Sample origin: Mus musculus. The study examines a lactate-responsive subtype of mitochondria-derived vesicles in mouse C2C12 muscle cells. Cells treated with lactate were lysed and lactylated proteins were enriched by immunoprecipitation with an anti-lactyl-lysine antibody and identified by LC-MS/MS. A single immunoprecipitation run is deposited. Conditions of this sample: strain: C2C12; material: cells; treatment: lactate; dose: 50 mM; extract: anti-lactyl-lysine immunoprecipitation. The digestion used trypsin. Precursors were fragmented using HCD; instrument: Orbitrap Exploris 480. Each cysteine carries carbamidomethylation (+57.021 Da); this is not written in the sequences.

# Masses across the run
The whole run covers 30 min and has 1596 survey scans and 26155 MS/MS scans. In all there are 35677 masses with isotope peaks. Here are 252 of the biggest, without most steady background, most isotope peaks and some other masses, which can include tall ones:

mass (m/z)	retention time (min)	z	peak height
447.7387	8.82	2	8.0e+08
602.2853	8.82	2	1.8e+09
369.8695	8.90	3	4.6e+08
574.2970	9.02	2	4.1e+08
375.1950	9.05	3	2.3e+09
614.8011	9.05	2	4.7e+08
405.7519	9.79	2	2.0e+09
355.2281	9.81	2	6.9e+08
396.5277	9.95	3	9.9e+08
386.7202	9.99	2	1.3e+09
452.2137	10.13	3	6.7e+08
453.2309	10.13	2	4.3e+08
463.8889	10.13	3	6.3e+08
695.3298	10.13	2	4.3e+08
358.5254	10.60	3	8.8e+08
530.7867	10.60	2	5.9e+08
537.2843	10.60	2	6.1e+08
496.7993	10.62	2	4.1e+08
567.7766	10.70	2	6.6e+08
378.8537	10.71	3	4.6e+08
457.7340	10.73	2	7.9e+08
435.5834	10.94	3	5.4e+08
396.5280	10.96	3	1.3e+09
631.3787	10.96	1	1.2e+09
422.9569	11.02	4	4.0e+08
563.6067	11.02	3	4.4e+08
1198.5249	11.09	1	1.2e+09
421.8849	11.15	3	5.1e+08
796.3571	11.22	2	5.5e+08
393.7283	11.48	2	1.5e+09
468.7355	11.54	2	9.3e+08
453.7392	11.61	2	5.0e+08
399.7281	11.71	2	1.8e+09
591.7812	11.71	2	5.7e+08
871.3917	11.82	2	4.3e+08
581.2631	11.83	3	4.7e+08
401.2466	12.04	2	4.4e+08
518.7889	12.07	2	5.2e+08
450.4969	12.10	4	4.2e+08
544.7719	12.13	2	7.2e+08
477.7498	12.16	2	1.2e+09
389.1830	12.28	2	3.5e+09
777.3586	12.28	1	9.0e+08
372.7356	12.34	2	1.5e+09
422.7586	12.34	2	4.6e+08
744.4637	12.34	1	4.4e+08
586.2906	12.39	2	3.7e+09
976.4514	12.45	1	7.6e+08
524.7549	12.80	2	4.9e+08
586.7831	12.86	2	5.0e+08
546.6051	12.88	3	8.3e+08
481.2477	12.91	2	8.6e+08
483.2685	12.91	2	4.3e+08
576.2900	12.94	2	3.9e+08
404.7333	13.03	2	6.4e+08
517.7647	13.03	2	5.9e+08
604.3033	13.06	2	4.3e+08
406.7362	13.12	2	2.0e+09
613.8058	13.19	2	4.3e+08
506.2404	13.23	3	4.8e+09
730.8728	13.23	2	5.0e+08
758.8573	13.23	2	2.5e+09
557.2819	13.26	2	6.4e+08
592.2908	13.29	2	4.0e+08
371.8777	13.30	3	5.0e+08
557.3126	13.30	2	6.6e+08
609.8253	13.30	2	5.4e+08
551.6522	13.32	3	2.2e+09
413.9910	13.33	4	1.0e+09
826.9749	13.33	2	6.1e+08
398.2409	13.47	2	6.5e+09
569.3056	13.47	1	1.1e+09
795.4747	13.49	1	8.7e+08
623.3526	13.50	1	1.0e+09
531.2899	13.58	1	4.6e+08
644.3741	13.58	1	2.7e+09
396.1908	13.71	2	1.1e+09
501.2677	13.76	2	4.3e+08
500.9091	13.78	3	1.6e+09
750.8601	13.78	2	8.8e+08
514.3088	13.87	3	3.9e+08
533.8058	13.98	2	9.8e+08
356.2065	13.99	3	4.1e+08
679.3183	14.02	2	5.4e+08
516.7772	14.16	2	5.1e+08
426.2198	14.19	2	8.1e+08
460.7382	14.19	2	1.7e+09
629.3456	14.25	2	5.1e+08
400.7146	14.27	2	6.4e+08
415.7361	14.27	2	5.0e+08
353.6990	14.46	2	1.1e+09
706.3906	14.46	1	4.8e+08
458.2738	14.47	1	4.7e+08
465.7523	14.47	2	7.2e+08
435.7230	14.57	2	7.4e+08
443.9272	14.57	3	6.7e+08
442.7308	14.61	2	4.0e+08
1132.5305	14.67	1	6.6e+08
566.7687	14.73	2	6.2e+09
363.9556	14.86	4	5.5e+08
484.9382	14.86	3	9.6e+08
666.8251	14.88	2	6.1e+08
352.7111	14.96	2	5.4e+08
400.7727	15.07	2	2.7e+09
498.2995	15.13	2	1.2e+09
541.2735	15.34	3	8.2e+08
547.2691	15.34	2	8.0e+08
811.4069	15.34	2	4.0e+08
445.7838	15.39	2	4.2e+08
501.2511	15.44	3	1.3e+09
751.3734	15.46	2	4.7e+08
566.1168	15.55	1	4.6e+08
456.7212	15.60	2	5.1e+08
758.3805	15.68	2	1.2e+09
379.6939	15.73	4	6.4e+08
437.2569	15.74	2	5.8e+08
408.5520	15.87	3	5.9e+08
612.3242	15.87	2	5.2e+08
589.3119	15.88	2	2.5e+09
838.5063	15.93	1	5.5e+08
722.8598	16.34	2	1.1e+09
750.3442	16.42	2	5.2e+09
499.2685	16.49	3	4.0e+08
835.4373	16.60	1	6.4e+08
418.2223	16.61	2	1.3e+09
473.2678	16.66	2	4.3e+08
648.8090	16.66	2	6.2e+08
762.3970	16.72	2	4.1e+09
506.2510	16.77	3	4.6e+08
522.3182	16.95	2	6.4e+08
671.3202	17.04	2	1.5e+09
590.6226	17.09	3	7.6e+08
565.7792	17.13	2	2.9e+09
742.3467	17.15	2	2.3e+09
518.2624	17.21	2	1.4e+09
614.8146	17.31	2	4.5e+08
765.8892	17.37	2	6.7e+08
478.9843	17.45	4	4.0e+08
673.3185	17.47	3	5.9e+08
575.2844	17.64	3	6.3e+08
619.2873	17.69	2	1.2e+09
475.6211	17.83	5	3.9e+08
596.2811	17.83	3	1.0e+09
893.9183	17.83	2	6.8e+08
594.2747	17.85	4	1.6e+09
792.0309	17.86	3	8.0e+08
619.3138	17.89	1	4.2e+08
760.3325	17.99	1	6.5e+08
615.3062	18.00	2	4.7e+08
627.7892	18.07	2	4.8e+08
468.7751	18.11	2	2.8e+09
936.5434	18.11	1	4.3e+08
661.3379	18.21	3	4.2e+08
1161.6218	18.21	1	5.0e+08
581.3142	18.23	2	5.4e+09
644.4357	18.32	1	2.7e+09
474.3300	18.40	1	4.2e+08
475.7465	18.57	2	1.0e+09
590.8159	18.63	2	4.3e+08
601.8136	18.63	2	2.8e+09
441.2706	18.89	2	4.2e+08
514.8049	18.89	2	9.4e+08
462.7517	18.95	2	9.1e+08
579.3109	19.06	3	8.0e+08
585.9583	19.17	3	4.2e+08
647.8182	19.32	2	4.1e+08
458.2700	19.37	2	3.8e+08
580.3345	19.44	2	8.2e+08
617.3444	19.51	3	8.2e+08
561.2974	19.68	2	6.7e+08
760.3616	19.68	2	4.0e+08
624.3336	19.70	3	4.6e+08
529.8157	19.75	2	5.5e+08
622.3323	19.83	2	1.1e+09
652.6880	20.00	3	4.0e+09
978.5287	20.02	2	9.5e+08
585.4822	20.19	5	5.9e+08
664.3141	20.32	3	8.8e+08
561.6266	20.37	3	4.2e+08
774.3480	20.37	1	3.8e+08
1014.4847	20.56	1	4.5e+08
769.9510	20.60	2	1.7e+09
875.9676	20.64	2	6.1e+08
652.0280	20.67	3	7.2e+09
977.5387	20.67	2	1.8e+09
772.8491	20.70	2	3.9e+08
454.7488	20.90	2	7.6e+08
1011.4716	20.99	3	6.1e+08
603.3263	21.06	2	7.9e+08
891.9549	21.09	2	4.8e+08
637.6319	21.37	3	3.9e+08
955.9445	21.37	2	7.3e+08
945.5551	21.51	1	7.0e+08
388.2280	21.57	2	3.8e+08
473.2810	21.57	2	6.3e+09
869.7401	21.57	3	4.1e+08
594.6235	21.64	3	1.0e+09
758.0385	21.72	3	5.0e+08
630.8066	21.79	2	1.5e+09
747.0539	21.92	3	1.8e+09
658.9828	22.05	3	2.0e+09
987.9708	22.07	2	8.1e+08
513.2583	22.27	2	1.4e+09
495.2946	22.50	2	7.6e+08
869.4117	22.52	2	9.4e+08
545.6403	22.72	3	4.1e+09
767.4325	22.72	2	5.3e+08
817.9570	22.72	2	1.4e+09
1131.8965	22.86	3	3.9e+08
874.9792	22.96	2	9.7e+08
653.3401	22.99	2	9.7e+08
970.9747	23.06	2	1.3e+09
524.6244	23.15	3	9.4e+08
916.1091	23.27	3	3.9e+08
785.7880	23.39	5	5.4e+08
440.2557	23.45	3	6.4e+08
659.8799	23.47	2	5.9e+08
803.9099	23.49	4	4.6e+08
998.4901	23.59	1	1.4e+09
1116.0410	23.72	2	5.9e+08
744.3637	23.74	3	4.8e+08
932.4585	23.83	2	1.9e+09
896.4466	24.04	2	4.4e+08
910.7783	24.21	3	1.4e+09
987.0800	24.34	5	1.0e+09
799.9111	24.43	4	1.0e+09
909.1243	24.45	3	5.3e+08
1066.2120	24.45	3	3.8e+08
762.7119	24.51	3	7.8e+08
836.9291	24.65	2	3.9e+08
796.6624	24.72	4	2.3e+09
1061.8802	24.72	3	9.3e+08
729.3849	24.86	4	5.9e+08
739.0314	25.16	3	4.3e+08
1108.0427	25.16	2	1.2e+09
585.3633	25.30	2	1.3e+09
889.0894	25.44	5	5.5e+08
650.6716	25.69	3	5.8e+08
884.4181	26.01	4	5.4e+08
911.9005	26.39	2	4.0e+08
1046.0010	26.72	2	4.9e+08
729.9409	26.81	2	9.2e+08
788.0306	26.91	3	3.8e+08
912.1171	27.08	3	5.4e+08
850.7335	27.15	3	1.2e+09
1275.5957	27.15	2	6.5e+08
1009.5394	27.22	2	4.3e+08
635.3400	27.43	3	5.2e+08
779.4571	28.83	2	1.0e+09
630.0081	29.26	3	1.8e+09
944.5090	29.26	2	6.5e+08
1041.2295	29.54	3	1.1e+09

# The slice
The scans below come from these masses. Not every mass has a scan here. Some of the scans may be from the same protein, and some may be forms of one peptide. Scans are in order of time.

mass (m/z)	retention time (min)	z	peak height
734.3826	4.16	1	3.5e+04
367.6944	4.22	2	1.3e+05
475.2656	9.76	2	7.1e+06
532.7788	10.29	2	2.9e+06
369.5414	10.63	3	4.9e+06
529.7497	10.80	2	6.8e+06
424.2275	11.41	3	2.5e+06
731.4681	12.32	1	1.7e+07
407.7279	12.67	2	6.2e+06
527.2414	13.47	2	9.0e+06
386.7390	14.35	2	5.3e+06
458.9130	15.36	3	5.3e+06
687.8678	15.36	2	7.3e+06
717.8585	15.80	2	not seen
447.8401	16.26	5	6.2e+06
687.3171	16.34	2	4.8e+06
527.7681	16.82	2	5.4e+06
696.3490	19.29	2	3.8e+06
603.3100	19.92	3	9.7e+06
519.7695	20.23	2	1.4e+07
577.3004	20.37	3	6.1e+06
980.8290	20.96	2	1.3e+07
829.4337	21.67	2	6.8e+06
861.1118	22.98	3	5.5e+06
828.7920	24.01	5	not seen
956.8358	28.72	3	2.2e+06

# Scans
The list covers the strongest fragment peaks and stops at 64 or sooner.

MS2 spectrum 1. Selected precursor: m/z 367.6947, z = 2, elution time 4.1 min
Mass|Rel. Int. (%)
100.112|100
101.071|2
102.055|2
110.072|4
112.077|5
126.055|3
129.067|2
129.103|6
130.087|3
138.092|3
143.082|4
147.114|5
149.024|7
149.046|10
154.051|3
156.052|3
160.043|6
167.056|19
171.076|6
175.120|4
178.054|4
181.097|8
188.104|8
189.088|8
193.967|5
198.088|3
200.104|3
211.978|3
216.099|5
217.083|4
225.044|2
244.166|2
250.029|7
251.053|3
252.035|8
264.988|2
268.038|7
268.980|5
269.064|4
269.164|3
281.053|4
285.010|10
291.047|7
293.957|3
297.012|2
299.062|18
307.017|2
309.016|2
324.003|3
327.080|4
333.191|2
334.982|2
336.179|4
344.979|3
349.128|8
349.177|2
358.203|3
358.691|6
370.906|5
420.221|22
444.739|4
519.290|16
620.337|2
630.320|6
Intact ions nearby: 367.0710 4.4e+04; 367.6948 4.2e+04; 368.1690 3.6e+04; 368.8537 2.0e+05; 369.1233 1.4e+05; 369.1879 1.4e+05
Fragment ions:
* 175.120 = y1
* 333.191 = y3
* 420.221 = y4
* 519.290 = y5
* 620.337 = y6
* 216.099 = b2
* 198.088 = b2-H2O
* 188.104 = a2
* 358.691 = precursor-H2O++
Possible identities:
  NTVSSAR | near certain, 98%

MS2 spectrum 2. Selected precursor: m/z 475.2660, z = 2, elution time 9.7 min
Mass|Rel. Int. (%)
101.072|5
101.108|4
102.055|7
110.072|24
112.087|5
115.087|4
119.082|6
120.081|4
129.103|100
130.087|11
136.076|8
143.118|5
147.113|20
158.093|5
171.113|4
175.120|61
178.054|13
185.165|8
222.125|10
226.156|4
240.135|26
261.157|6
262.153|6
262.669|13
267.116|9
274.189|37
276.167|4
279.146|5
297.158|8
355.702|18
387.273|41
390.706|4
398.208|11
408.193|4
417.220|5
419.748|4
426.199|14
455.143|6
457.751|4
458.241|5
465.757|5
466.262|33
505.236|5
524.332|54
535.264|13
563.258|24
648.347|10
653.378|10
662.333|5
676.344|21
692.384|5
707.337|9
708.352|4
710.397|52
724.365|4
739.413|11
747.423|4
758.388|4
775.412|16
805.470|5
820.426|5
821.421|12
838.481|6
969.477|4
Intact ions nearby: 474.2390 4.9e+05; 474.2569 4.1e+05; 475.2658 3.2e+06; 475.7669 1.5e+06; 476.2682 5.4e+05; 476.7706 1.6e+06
Fragment ions:
* 175.120 = y1
* 274.189 = y2
* 387.273 = y3
* 524.332 = y4
* 262.669 = y4++
* 653.378 = y5
* 710.397 = y6
* 355.702 = y6++
* 419.748 = y7++
* 240.135 = b2
* 297.158 = b3
* 426.199 = b4
* 563.258 = b5
* 676.344 = b6
* 775.412 = b7
* 158.093 = y1-NH3
* 692.384 = y6-H2O
* 222.125 = b2-H2O
* 279.146 = b3-H2O
* 408.193 = b4-H2O
* 758.388 = b7-NH3
* 535.264 = a5
* 648.347 = a6
* 466.262 = precursor-H2O++
* 101.072 = Q immonium
* 101.108 = K immonium
* 102.055 = E immonium
* 110.072 = H immonium
* 112.087 = R-NH3 immonium
Possible identities:
  [-17.0265]-QKGEHLVR | near certain, 99%

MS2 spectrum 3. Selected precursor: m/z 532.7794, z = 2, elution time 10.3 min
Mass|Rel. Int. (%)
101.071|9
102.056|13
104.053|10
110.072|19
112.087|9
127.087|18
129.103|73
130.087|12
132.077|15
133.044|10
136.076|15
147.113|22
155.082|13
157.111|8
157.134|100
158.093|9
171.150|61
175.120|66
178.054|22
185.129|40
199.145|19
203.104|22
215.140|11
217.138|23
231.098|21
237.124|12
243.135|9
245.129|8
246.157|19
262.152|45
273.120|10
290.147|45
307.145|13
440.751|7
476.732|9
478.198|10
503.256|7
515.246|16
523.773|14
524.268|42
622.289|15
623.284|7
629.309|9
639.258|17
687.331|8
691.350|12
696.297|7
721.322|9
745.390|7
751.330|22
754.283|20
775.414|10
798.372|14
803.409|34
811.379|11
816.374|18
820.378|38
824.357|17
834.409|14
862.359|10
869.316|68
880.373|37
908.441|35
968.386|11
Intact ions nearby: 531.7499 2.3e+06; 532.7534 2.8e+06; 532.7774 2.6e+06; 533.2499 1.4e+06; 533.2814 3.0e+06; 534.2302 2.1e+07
Fragment ions:
* 175.120 = y1
* 262.152 = y2
* 745.390 = y7
* 803.409 = b7
* 158.093 = y1-NH3
* 775.414 = a7
* 523.773 = precursor-H2O++
* 524.268 = precursor-NH3++
* 102.056 = E immonium
* 112.087 = R-NH3 immonium
* 136.076 = Y immonium
Possible identities:
  RYLSPGESR | near certain, 99%

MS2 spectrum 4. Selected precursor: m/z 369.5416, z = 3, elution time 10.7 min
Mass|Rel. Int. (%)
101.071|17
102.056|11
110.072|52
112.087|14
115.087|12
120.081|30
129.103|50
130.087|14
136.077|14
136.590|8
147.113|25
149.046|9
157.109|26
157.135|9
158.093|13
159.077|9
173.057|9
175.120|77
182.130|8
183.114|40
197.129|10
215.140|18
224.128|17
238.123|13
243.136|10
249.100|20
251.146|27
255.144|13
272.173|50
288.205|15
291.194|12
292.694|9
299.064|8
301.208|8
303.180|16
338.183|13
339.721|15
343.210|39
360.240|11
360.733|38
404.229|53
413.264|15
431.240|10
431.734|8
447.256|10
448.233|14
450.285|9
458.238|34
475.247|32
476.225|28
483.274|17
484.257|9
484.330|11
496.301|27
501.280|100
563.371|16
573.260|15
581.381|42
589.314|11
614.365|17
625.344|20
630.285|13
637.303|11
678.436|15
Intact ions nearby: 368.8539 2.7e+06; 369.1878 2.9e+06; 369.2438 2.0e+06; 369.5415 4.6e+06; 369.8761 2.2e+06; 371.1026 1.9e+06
Fragment ions:
* 175.120 = y1
* 303.180 = y2
* 404.229 = y3
* 501.280 = y4
* 251.146 = y4++
* 614.365 = y5
* 157.109 = y1-H2O
* 158.093 = y1-NH3
* 483.274 = y4-H2O
* 484.257 = y4-NH3
* 431.240 = y7-H2O++
* 431.734 = y7-NH3++
* 338.183 = b3-H2O
* 475.247 = b4-H2O
* 476.225 = b4-NH3
* 238.123 = b4-H2O++
* 589.314 = b5-NH3
* 458.238 = b8-NH3++
* 101.071 = a1
* 110.072 = H immonium
* 112.087 = R-NH3 immonium
Possible identities:
  QVQHLPTQR | near certain, 99%

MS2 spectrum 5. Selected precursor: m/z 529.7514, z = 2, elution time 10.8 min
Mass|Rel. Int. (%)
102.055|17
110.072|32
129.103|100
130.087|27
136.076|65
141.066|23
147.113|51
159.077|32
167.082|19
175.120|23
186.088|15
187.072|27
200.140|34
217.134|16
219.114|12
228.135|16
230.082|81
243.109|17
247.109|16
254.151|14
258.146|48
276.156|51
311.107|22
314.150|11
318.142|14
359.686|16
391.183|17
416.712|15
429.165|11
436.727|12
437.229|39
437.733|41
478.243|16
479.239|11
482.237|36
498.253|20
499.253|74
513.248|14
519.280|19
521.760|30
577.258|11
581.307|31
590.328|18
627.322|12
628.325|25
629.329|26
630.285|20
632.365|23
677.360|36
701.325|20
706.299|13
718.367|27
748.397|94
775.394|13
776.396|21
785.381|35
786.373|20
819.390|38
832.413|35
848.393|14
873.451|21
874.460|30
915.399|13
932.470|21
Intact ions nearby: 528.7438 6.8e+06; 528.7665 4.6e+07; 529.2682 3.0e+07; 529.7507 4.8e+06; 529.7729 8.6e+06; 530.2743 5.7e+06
Fragment ions:
* 175.120 = y1
* 590.328 = y6
* 677.360 = y7
* 748.397 = y8
* 311.107 = b2
* 247.109 = b2-CH4SO
* 136.076 = Y immonium
Possible identities:
  YM[+15.9949]ASTAVGSR | very likely, 90%

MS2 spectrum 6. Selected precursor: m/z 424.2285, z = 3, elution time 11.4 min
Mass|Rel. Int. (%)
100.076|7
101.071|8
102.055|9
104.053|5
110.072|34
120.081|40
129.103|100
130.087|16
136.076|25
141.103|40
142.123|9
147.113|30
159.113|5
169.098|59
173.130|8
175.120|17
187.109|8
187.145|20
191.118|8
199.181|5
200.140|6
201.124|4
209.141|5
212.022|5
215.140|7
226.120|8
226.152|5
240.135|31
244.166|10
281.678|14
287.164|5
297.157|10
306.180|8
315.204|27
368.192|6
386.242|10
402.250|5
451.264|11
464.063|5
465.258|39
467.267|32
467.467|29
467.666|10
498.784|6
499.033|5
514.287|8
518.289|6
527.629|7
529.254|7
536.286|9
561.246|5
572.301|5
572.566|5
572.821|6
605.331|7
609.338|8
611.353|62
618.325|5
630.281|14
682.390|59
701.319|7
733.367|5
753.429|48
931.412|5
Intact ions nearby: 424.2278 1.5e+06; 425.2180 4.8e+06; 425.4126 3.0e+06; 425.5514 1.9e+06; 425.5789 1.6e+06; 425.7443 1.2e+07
Fragment ions:
* 147.113 = y1
* 368.192 = y6++
* 465.258 = b4
* 536.286 = b5
* 129.103 = y1-H2O
* 130.087 = y1-NH3
* 200.140 = y2-H2O
* 201.124 = y2-NH3
* 518.289 = b5-H2O
* 101.071 = Q immonium
* 102.055 = E immonium
* 104.053 = M immonium
* 110.072 = H immonium
Possible identities:
  KHQAAMEKEAK | toss-up, 40%
  VAHCRSKDVAK | long shot, 5%

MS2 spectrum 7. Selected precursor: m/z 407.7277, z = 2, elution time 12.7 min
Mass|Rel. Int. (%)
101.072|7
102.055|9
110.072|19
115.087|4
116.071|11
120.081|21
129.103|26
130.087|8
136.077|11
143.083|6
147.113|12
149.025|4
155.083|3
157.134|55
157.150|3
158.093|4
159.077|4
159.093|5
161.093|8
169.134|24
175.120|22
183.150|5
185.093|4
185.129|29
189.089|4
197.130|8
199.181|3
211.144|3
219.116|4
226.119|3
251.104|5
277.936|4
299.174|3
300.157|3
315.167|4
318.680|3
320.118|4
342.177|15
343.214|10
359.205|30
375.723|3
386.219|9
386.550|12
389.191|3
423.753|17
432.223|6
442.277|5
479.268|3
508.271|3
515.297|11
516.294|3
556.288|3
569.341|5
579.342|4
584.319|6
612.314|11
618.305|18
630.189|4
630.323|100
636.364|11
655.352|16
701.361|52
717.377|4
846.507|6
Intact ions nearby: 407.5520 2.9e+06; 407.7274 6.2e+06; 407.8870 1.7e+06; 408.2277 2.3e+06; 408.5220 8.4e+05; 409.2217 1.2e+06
Fragment ions:
* 175.120 = y1
* 359.205 = y3
* 185.129 = b2
* 300.157 = b3
* 158.093 = y1-NH3
* 342.177 = y3-NH3
* 157.134 = a2
Possible identities:
  ALDRSPR | likely, 65%

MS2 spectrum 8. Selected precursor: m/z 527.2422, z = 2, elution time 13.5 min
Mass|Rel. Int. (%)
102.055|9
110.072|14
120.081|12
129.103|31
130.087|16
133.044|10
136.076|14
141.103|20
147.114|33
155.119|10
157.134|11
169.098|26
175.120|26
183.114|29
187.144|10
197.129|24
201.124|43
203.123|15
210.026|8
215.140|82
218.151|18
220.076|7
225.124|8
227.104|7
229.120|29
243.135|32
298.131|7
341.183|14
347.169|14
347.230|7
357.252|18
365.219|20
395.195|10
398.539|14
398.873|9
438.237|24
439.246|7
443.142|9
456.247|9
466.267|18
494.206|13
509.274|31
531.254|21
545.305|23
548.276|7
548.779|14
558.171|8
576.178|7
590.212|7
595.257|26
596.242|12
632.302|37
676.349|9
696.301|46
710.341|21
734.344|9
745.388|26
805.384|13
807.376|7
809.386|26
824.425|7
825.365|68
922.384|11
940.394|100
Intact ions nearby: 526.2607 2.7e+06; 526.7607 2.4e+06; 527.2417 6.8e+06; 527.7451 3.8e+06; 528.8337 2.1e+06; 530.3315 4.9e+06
Fragment ions:
* 147.114 = y1
* 218.151 = y2
* 365.219 = y3
* 466.267 = y4
* 710.341 = y6
* 825.365 = y7
* 940.394 = y8
* 229.120 = b2
* 129.103 = y1-H2O
* 130.087 = y1-NH3
* 225.124 = y4-NH3++
* 922.384 = y8-H2O
* 201.124 = a2
* 102.055 = E immonium
* 120.081 = F immonium
Possible identities:
  LDDDETFAK | near certain, 99%
Probably co-isolated: ELLTTM[+15.9949]GDR (2+), giving y1 175.120, b2 243.135, y3 347.169, y4 494.206, y5 595.257, y6 696.301, y7 809.386

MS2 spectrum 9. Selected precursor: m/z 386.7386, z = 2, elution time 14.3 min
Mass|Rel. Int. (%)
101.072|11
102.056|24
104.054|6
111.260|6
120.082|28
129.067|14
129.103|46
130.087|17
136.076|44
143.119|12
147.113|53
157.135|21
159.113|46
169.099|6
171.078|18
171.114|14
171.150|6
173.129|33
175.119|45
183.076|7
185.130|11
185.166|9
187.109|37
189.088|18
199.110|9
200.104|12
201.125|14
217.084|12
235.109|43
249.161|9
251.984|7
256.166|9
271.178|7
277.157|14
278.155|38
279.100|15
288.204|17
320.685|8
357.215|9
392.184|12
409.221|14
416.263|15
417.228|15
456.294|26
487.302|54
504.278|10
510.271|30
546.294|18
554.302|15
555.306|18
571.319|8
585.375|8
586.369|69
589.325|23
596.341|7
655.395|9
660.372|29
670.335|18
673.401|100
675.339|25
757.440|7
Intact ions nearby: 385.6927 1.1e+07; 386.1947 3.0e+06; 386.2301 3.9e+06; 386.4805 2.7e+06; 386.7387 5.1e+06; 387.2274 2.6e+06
Fragment ions:
* 175.119 = y1
* 288.204 = y2
* 416.263 = y3
* 487.302 = y4
* 586.369 = y5
* 673.401 = y6
* 187.109 = b2
* 357.215 = b4
* 271.178 = y2-NH3
* 655.395 = y6-H2O
* 169.099 = b2-H2O
* 159.113 = a2
* 101.072 = Q immonium
Possible identities:
  VSVAQLR | near certain, 99%

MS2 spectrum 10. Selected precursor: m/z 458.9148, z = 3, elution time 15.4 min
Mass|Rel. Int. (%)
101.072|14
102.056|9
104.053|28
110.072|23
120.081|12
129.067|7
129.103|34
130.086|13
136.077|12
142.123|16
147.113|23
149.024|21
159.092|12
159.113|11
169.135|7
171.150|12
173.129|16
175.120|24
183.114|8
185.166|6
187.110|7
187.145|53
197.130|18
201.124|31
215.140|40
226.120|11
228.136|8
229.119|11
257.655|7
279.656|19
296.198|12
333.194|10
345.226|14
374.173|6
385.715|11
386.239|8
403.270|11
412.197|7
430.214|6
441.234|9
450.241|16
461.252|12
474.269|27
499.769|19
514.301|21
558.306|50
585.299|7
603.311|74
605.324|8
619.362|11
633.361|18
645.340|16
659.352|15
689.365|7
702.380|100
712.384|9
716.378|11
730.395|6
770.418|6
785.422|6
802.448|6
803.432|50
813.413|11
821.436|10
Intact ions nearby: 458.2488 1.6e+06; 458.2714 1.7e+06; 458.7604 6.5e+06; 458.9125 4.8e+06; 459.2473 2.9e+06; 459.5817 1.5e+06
Fragment ions:
* 147.113 = y1
* 333.194 = y2
* 461.252 = y4
* 558.306 = y5
* 279.656 = y5++
* 659.352 = y6
* 730.395 = y7
* 386.239 = b4
* 514.301 = b5
* 257.655 = b5++
* 645.340 = b6
* 716.378 = b7
* 129.103 = y1-H2O
* 130.086 = y1-NH3
* 712.384 = y7-H2O
* 183.114 = b2-NH3
* 226.120 = internal PGA
* 412.197 = internal PGAW
* 430.214 = internal VQMA
* 101.072 = Q immonium
* 104.053 = M immonium
* 159.092 = W immonium
Possible identities:
  KASVQMATPGAWK | near certain, 99%

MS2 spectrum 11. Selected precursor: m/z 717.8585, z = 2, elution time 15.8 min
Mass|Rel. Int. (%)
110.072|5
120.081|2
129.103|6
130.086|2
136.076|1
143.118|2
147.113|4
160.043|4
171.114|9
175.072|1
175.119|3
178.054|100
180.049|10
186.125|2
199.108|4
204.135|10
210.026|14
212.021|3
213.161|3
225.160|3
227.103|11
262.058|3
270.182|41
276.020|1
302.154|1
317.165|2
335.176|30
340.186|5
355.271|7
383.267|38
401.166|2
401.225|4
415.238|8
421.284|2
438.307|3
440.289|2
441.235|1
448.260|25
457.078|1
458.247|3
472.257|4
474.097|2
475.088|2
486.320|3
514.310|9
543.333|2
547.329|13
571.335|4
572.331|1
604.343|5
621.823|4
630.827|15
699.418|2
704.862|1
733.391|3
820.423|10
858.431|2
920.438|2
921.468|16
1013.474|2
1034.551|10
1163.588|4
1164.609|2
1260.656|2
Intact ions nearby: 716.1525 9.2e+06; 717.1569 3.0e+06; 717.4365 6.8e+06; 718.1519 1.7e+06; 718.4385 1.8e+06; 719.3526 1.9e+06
Fragment ions:
* 175.119 = y1
* 604.343 = y5
* 733.391 = y6
* 820.423 = y7
* 921.468 = y8
* 1034.551 = y9
* 1163.588 = y10
* 1260.656 = y11
* 630.827 = y11++
* 175.072 = b2
* 401.166 = b4
* 621.823 = y11-H2O++
* 1013.474 = b10-H2O
Possible identities:
  SSPELTSESLTQR | near certain, 99%

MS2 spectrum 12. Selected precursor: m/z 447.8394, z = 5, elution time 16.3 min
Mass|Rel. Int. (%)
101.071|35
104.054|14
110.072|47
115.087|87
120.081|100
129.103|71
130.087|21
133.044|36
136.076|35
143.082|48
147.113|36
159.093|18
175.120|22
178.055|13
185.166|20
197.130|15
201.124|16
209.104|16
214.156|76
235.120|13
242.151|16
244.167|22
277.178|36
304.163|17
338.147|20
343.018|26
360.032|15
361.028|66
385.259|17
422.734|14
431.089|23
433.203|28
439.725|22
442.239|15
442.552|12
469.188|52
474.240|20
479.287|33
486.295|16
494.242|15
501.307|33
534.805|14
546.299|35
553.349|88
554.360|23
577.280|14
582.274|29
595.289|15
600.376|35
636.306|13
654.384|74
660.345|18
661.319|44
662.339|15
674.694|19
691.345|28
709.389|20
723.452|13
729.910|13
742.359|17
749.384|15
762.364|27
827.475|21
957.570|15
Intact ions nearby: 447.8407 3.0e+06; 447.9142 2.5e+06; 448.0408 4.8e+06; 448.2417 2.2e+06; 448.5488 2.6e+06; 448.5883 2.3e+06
Fragment ions:
* 147.113 = y1
* 723.452 = y7
* 957.570 = y9
* 479.287 = y9++
* 827.475 = y15++
* 674.694 = y18+++
* 143.082 = b2
* 129.103 = y1-H2O
* 130.087 = y1-NH3
* 534.805 = y10-NH3++
* 115.087 = a2
* 101.071 = Q immonium
* 110.072 = H immonium
* 133.044 = C(cam) immonium
Possible identities:
  AAACAHPVLCVQPHHIGVAVK | very likely, 90%

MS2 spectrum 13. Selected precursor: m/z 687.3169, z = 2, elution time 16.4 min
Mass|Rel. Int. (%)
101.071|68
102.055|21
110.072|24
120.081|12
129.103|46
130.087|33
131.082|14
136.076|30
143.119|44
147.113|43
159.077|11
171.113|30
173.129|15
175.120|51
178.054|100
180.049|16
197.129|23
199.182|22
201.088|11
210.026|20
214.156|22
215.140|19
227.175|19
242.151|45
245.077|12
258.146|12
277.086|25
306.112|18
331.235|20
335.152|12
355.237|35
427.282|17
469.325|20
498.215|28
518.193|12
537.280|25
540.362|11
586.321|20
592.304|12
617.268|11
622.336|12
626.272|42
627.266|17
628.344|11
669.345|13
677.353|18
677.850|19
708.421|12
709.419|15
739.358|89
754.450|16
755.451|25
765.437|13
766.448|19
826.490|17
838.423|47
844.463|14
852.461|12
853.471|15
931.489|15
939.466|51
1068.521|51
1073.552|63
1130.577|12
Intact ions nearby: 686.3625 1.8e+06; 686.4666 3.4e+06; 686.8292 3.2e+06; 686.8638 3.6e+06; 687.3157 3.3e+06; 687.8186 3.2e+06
Fragment ions:
* 175.120 = y1
* 335.152 = y2
* 498.215 = y3
* 626.272 = y4
* 739.358 = y5
* 838.423 = y6
* 939.466 = y7
* 1068.521 = y8
* 159.077 = b2
* 306.112 = b3
* 518.193 = b5-H2O
* 617.268 = b6-H2O
* 131.082 = a2
* 101.071 = Q immonium
* 102.055 = E immonium
* 136.076 = Y immonium
Possible identities:
  SAM[+15.9949]ETVLQYCR | near certain, 99%

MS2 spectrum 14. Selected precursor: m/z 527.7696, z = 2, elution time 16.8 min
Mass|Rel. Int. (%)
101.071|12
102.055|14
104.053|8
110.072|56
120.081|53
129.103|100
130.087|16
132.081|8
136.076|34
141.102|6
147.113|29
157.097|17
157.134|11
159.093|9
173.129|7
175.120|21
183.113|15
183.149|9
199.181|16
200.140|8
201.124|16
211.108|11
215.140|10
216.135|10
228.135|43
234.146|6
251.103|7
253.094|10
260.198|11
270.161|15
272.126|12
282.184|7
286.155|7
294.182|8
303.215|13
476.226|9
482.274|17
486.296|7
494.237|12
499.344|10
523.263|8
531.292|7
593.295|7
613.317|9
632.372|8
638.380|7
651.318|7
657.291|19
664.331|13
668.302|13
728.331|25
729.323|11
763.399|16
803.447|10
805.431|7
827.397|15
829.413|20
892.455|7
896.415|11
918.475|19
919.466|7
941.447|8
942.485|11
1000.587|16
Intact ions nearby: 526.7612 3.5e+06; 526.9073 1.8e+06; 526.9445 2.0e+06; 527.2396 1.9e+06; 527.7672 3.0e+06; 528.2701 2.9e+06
Fragment ions:
* 147.113 = y1
* 234.146 = y2
* 657.291 = y5
* 728.331 = y6
* 827.397 = y7
* 941.447 = y8
* 228.135 = b2
* 129.103 = y1-H2O
* 130.087 = y1-NH3
* 216.135 = y2-H2O
* 593.295 = y5-CH4SO
* 664.331 = y6-CH4SO
* 763.399 = y7-CH4SO
* 211.108 = b2-NH3
* 200.140 = a2
* 102.055 = E immonium
* 104.053 = M immonium
* 120.081 = F immonium
Possible identities:
  LNVAFM[+15.9949]ESK | near certain, 99%

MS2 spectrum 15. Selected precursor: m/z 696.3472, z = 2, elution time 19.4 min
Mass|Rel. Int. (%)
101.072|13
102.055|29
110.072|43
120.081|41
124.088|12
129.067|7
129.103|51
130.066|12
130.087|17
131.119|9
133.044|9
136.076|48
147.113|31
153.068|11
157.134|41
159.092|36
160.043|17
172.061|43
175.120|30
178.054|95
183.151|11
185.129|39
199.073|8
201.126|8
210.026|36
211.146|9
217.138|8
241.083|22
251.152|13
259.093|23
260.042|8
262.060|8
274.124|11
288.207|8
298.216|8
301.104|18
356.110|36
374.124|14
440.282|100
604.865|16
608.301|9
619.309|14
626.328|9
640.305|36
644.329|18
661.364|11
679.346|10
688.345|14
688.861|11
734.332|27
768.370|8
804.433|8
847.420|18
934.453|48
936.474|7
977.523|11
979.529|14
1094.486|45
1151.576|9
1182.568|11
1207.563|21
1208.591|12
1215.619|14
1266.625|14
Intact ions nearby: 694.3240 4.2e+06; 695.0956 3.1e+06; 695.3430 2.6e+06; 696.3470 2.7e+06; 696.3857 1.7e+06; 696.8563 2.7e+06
Fragment ions:
* 175.120 = y1
* 619.309 = y5
* 734.332 = y6
* 847.420 = y7
* 934.453 = y8
* 1094.486 = y9
* 1207.563 = y10
* 185.129 = b2
* 298.216 = b3
* 157.134 = a2
* 102.055 = E immonium
* 133.044 = C(cam) immonium
Possible identities:
  AIICSIDVESER | near certain, 99%

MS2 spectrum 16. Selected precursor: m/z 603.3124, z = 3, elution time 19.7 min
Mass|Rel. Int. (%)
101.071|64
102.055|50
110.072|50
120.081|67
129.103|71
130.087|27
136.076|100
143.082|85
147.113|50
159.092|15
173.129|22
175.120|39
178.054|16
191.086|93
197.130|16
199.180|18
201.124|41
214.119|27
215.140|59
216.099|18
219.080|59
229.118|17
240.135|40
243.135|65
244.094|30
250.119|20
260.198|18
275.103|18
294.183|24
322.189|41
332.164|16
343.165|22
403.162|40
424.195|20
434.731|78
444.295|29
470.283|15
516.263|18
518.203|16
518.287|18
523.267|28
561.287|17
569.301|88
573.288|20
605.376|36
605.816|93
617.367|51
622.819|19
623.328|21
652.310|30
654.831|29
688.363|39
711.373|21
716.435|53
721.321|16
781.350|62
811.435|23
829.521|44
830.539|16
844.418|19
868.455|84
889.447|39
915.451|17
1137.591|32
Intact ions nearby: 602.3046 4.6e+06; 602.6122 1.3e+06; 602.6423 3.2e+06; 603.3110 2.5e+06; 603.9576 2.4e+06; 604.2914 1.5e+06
Fragment ions:
* 147.113 = y1
* 260.198 = y2
* 561.287 = y5
* 811.435 = y7
* 1137.591 = y11
* 569.301 = y11++
* 654.831 = y13++
* 711.373 = y14++
* 129.103 = y1-H2O
* 130.087 = y1-NH3
* 240.135 = b3-H2O
* 102.055 = E immonium
* 110.072 = H immonium
Possible identities:
  GSLELGNPSAAHLGDELK | very likely, 90%

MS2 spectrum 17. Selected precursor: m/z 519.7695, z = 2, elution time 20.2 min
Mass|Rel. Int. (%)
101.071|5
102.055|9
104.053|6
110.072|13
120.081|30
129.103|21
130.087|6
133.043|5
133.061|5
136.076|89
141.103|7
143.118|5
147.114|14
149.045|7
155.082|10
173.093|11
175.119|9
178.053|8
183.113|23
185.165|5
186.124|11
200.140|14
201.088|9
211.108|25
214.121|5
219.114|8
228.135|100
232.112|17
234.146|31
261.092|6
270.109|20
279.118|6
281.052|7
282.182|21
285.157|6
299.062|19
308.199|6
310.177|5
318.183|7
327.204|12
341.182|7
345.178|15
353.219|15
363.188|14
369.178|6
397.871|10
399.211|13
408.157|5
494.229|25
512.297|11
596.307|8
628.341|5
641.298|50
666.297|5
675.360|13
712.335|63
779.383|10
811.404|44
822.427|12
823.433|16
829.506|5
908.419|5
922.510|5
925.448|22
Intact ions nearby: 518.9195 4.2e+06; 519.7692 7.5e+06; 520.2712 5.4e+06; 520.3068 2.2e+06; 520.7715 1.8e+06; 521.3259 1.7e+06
Against scan 14, the neutral mass is about 16.00 Da lighter. Recurring here: that scan's b2, y1 and y2. Moved by the same mass: scan 14's y5 to 641.298, y6 to 712.335, y7 to 811.404, y8 to 925.448.
Fragment ions:
* 147.114 = y1
* 234.146 = y2
* 363.188 = y3
* 494.229 = y4
* 641.298 = y5
* 712.335 = y6
* 811.404 = y7
* 925.448 = y8
* 228.135 = b2
* 327.204 = b3
* 129.103 = y1-H2O
* 130.087 = y1-NH3
* 345.178 = y3-H2O
* 908.419 = y8-NH3
* 211.108 = b2-NH3
* 310.177 = b3-NH3
* 200.140 = a2
* 186.124 = internal NV-CO
* 214.121 = internal NV
* 219.114 = internal AF
* 261.092 = internal ME
* 279.118 = internal FM
* 285.157 = internal NVA
* 318.183 = internal VAF
* 102.055 = E immonium
* 104.053 = M immonium
* 120.081 = F immonium
Possible identities:
  LNVAFMESK | near certain, 99%

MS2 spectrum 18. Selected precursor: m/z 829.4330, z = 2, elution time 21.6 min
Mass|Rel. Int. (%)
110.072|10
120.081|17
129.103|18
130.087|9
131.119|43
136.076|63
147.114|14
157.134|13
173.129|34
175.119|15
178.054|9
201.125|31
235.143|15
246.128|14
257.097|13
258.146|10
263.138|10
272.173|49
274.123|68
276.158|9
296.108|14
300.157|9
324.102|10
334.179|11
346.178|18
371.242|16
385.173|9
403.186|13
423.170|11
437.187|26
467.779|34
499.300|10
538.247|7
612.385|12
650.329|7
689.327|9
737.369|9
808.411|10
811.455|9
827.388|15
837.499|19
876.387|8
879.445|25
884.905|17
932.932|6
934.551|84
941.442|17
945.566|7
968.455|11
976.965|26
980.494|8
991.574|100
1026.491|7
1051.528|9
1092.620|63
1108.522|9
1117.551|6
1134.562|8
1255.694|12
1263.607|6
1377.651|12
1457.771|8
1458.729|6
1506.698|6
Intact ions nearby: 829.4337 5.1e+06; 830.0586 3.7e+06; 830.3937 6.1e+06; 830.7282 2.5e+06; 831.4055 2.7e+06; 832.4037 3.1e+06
Fragment ions:
* 175.119 = y1
* 272.173 = y2
* 371.242 = y3
* 499.300 = y4
* 612.385 = y5
* 837.499 = y7
* 934.551 = y8
* 467.779 = y8++
* 991.574 = y9
* 1092.620 = y10
* 1255.694 = y11
* 201.125 = b2
* 403.186 = b4
* 385.173 = b4-H2O
* 173.129 = a2
* 136.076 = Y immonium
Possible identities:
  SLSDYTGPPQLQVPR | near certain, 99%

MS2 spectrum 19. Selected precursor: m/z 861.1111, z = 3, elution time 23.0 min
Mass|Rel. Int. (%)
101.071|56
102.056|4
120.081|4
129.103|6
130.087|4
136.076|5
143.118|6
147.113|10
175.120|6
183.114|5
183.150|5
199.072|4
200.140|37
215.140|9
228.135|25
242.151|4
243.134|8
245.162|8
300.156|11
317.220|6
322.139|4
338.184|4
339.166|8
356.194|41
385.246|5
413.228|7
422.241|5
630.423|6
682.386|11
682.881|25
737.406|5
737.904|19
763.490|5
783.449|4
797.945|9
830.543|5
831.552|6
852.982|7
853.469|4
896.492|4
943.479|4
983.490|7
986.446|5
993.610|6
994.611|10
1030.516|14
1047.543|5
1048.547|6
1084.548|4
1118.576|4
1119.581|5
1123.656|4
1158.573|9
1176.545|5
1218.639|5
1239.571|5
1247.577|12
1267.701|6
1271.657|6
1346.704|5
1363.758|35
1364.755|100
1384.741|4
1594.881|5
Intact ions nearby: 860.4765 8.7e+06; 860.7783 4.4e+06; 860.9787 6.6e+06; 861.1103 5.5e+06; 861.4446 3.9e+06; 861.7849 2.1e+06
Fragment ions:
* 175.120 = y1
* 413.228 = y3
* 783.449 = y7
* 943.479 = y8
* 1030.516 = y9
* 1158.573 = y10
* 1271.657 = y11
* 1384.741 = y12
* 1594.881 = y14
* 797.945 = y14++
* 1084.548 = y19++
* 243.134 = b2
* 300.156 = b3
* 986.446 = b9
* 896.492 = y16-H2O++
* 215.140 = a2
* 101.071 = Q immonium
* 102.056 = E immonium
Possible identities:
  LEGIENDSQPILLQSCTGLVTHR selected as M+1 | near certain, 99%

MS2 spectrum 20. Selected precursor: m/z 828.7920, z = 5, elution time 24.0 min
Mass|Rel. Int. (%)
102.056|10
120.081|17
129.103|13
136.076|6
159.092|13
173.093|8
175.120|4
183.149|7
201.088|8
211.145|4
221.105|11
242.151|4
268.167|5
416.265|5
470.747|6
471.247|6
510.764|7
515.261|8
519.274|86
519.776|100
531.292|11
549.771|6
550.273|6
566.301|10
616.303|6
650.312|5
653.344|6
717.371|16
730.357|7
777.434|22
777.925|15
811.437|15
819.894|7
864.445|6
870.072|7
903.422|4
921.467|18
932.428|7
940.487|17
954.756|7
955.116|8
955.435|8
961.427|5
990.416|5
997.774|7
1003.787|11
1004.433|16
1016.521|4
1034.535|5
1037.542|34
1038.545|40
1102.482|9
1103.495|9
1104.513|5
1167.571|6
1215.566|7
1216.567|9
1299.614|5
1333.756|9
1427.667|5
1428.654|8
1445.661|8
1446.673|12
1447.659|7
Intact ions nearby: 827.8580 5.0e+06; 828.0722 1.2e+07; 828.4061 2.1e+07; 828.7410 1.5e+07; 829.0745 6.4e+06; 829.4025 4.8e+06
Fragment ions:
* 175.120 = y1
* 416.265 = y4
* 531.292 = y5
* 717.371 = y6
* 864.445 = y7
* 921.467 = y8
* 1034.535 = y9
* 566.301 = y10++
* 819.894 = b15++
* 1003.787 = b27+++
* 1016.521 = y9-H2O
* 102.056 = E immonium
* 120.081 = F immonium
* 159.092 = W immonium
Possible identities:
  IKEECPLEAGLHSSSNVTIHECDEGSEPLGFWDALGR | very likely, 90%

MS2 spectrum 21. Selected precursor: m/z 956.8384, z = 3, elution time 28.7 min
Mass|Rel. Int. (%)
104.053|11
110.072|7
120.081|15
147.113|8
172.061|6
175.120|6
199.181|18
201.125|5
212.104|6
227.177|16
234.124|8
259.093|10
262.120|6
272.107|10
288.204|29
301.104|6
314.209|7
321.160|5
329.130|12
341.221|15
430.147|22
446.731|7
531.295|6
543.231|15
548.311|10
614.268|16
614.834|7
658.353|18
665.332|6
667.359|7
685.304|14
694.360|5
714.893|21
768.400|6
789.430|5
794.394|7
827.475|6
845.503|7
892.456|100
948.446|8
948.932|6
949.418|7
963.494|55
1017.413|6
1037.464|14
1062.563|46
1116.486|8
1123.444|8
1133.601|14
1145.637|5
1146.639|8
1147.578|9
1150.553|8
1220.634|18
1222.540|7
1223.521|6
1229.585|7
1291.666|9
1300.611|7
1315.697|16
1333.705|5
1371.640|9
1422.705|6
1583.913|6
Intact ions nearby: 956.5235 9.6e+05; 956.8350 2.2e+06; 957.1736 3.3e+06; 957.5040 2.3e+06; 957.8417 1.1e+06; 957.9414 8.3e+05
Fragment ions:
* 175.120 = y1
* 288.204 = y2
* 531.295 = y5
* 694.360 = y6
* 892.456 = y8
* 446.731 = y8++
* 963.494 = y9
* 1062.563 = y10
* 1133.601 = y11
* 1220.634 = y12
* 1291.666 = y13
* 1422.705 = y14
* 768.400 = y15++
* 227.177 = b2
* 314.209 = b3
* 548.311 = b5
* 1333.705 = b13
* 827.475 = b8-H2O
* 1315.697 = b13-H2O
* 199.181 = a2
* 201.125 = internal IS
* 104.053 = M immonium
* 120.081 = F immonium
Possible identities:
  LISFSPTVNTSVSIMASAVAPTYAGDLR | near certain, 99%

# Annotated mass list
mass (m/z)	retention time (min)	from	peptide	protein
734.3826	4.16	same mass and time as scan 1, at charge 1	NTVSSAR	Arpc5
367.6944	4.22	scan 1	NTVSSAR	Arpc5
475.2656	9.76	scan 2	[-17.0265]-QKGEHLVR	Svil
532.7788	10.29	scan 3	RYLSPGESR	Svil
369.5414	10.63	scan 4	QVQHLPTQR	Svil
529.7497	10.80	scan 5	YM[+15.9949]ASTAVGSR	Svil
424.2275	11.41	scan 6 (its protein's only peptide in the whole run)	KHQAAMEKEAK (only a guess)	Taok1, if the peptide is right (rests on one peptide)
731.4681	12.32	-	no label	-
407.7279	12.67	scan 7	ALDRSPR (uncertain)	Myh14, if the peptide is right
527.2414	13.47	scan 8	LDDDETFAK	Svil
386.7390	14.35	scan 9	VSVAQLR	Svil
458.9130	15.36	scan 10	KASVQMATPGAWK	Svil
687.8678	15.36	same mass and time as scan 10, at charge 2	KASVQMATPGAWK	Svil
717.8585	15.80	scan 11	SSPELTSESLTQR	Svil
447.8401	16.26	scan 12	AAACAHPVLCVQPHHIGVAVK	Nfic
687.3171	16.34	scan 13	SAM[+15.9949]ETVLQYCR	Svil
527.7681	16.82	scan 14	LNVAFM[+15.9949]ESK	Svil
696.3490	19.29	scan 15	AIICSIDVESER	Svil
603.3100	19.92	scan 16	GSLELGNPSAAHLGDELK	Svil
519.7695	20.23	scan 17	LNVAFMESK	Svil
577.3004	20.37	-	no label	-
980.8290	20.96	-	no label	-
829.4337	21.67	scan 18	SLSDYTGPPQLQVPR	Svil
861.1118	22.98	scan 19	LEGIENDSQPILLQSCTGLVTHR selected as M+1	Svil
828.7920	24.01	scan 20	IKEECPLEAGLHSSSNVTIHECDEGSEPLGFWDALGR	Svil
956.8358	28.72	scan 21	LISFSPTVNTSVSIMASAVAPTYAGDLR	Svil

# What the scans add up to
- Scans 2, 3, 4, 5, 8, 9, 10, 11, 13, 14, 15, 16, 17, 18, 19, 20 and 21: 16 peptides of Supervillin (Svil, Q8K4L3). These scans cover residues 11-33, 299-311, 447-458, 461-469, 508-522, 553-559, 600-608, 827-854, 959-976, 1029-1041, 1258-1266, 1339-1347, 1743-1760, 1901-1937 and 2038-2048 of its 2170 residues.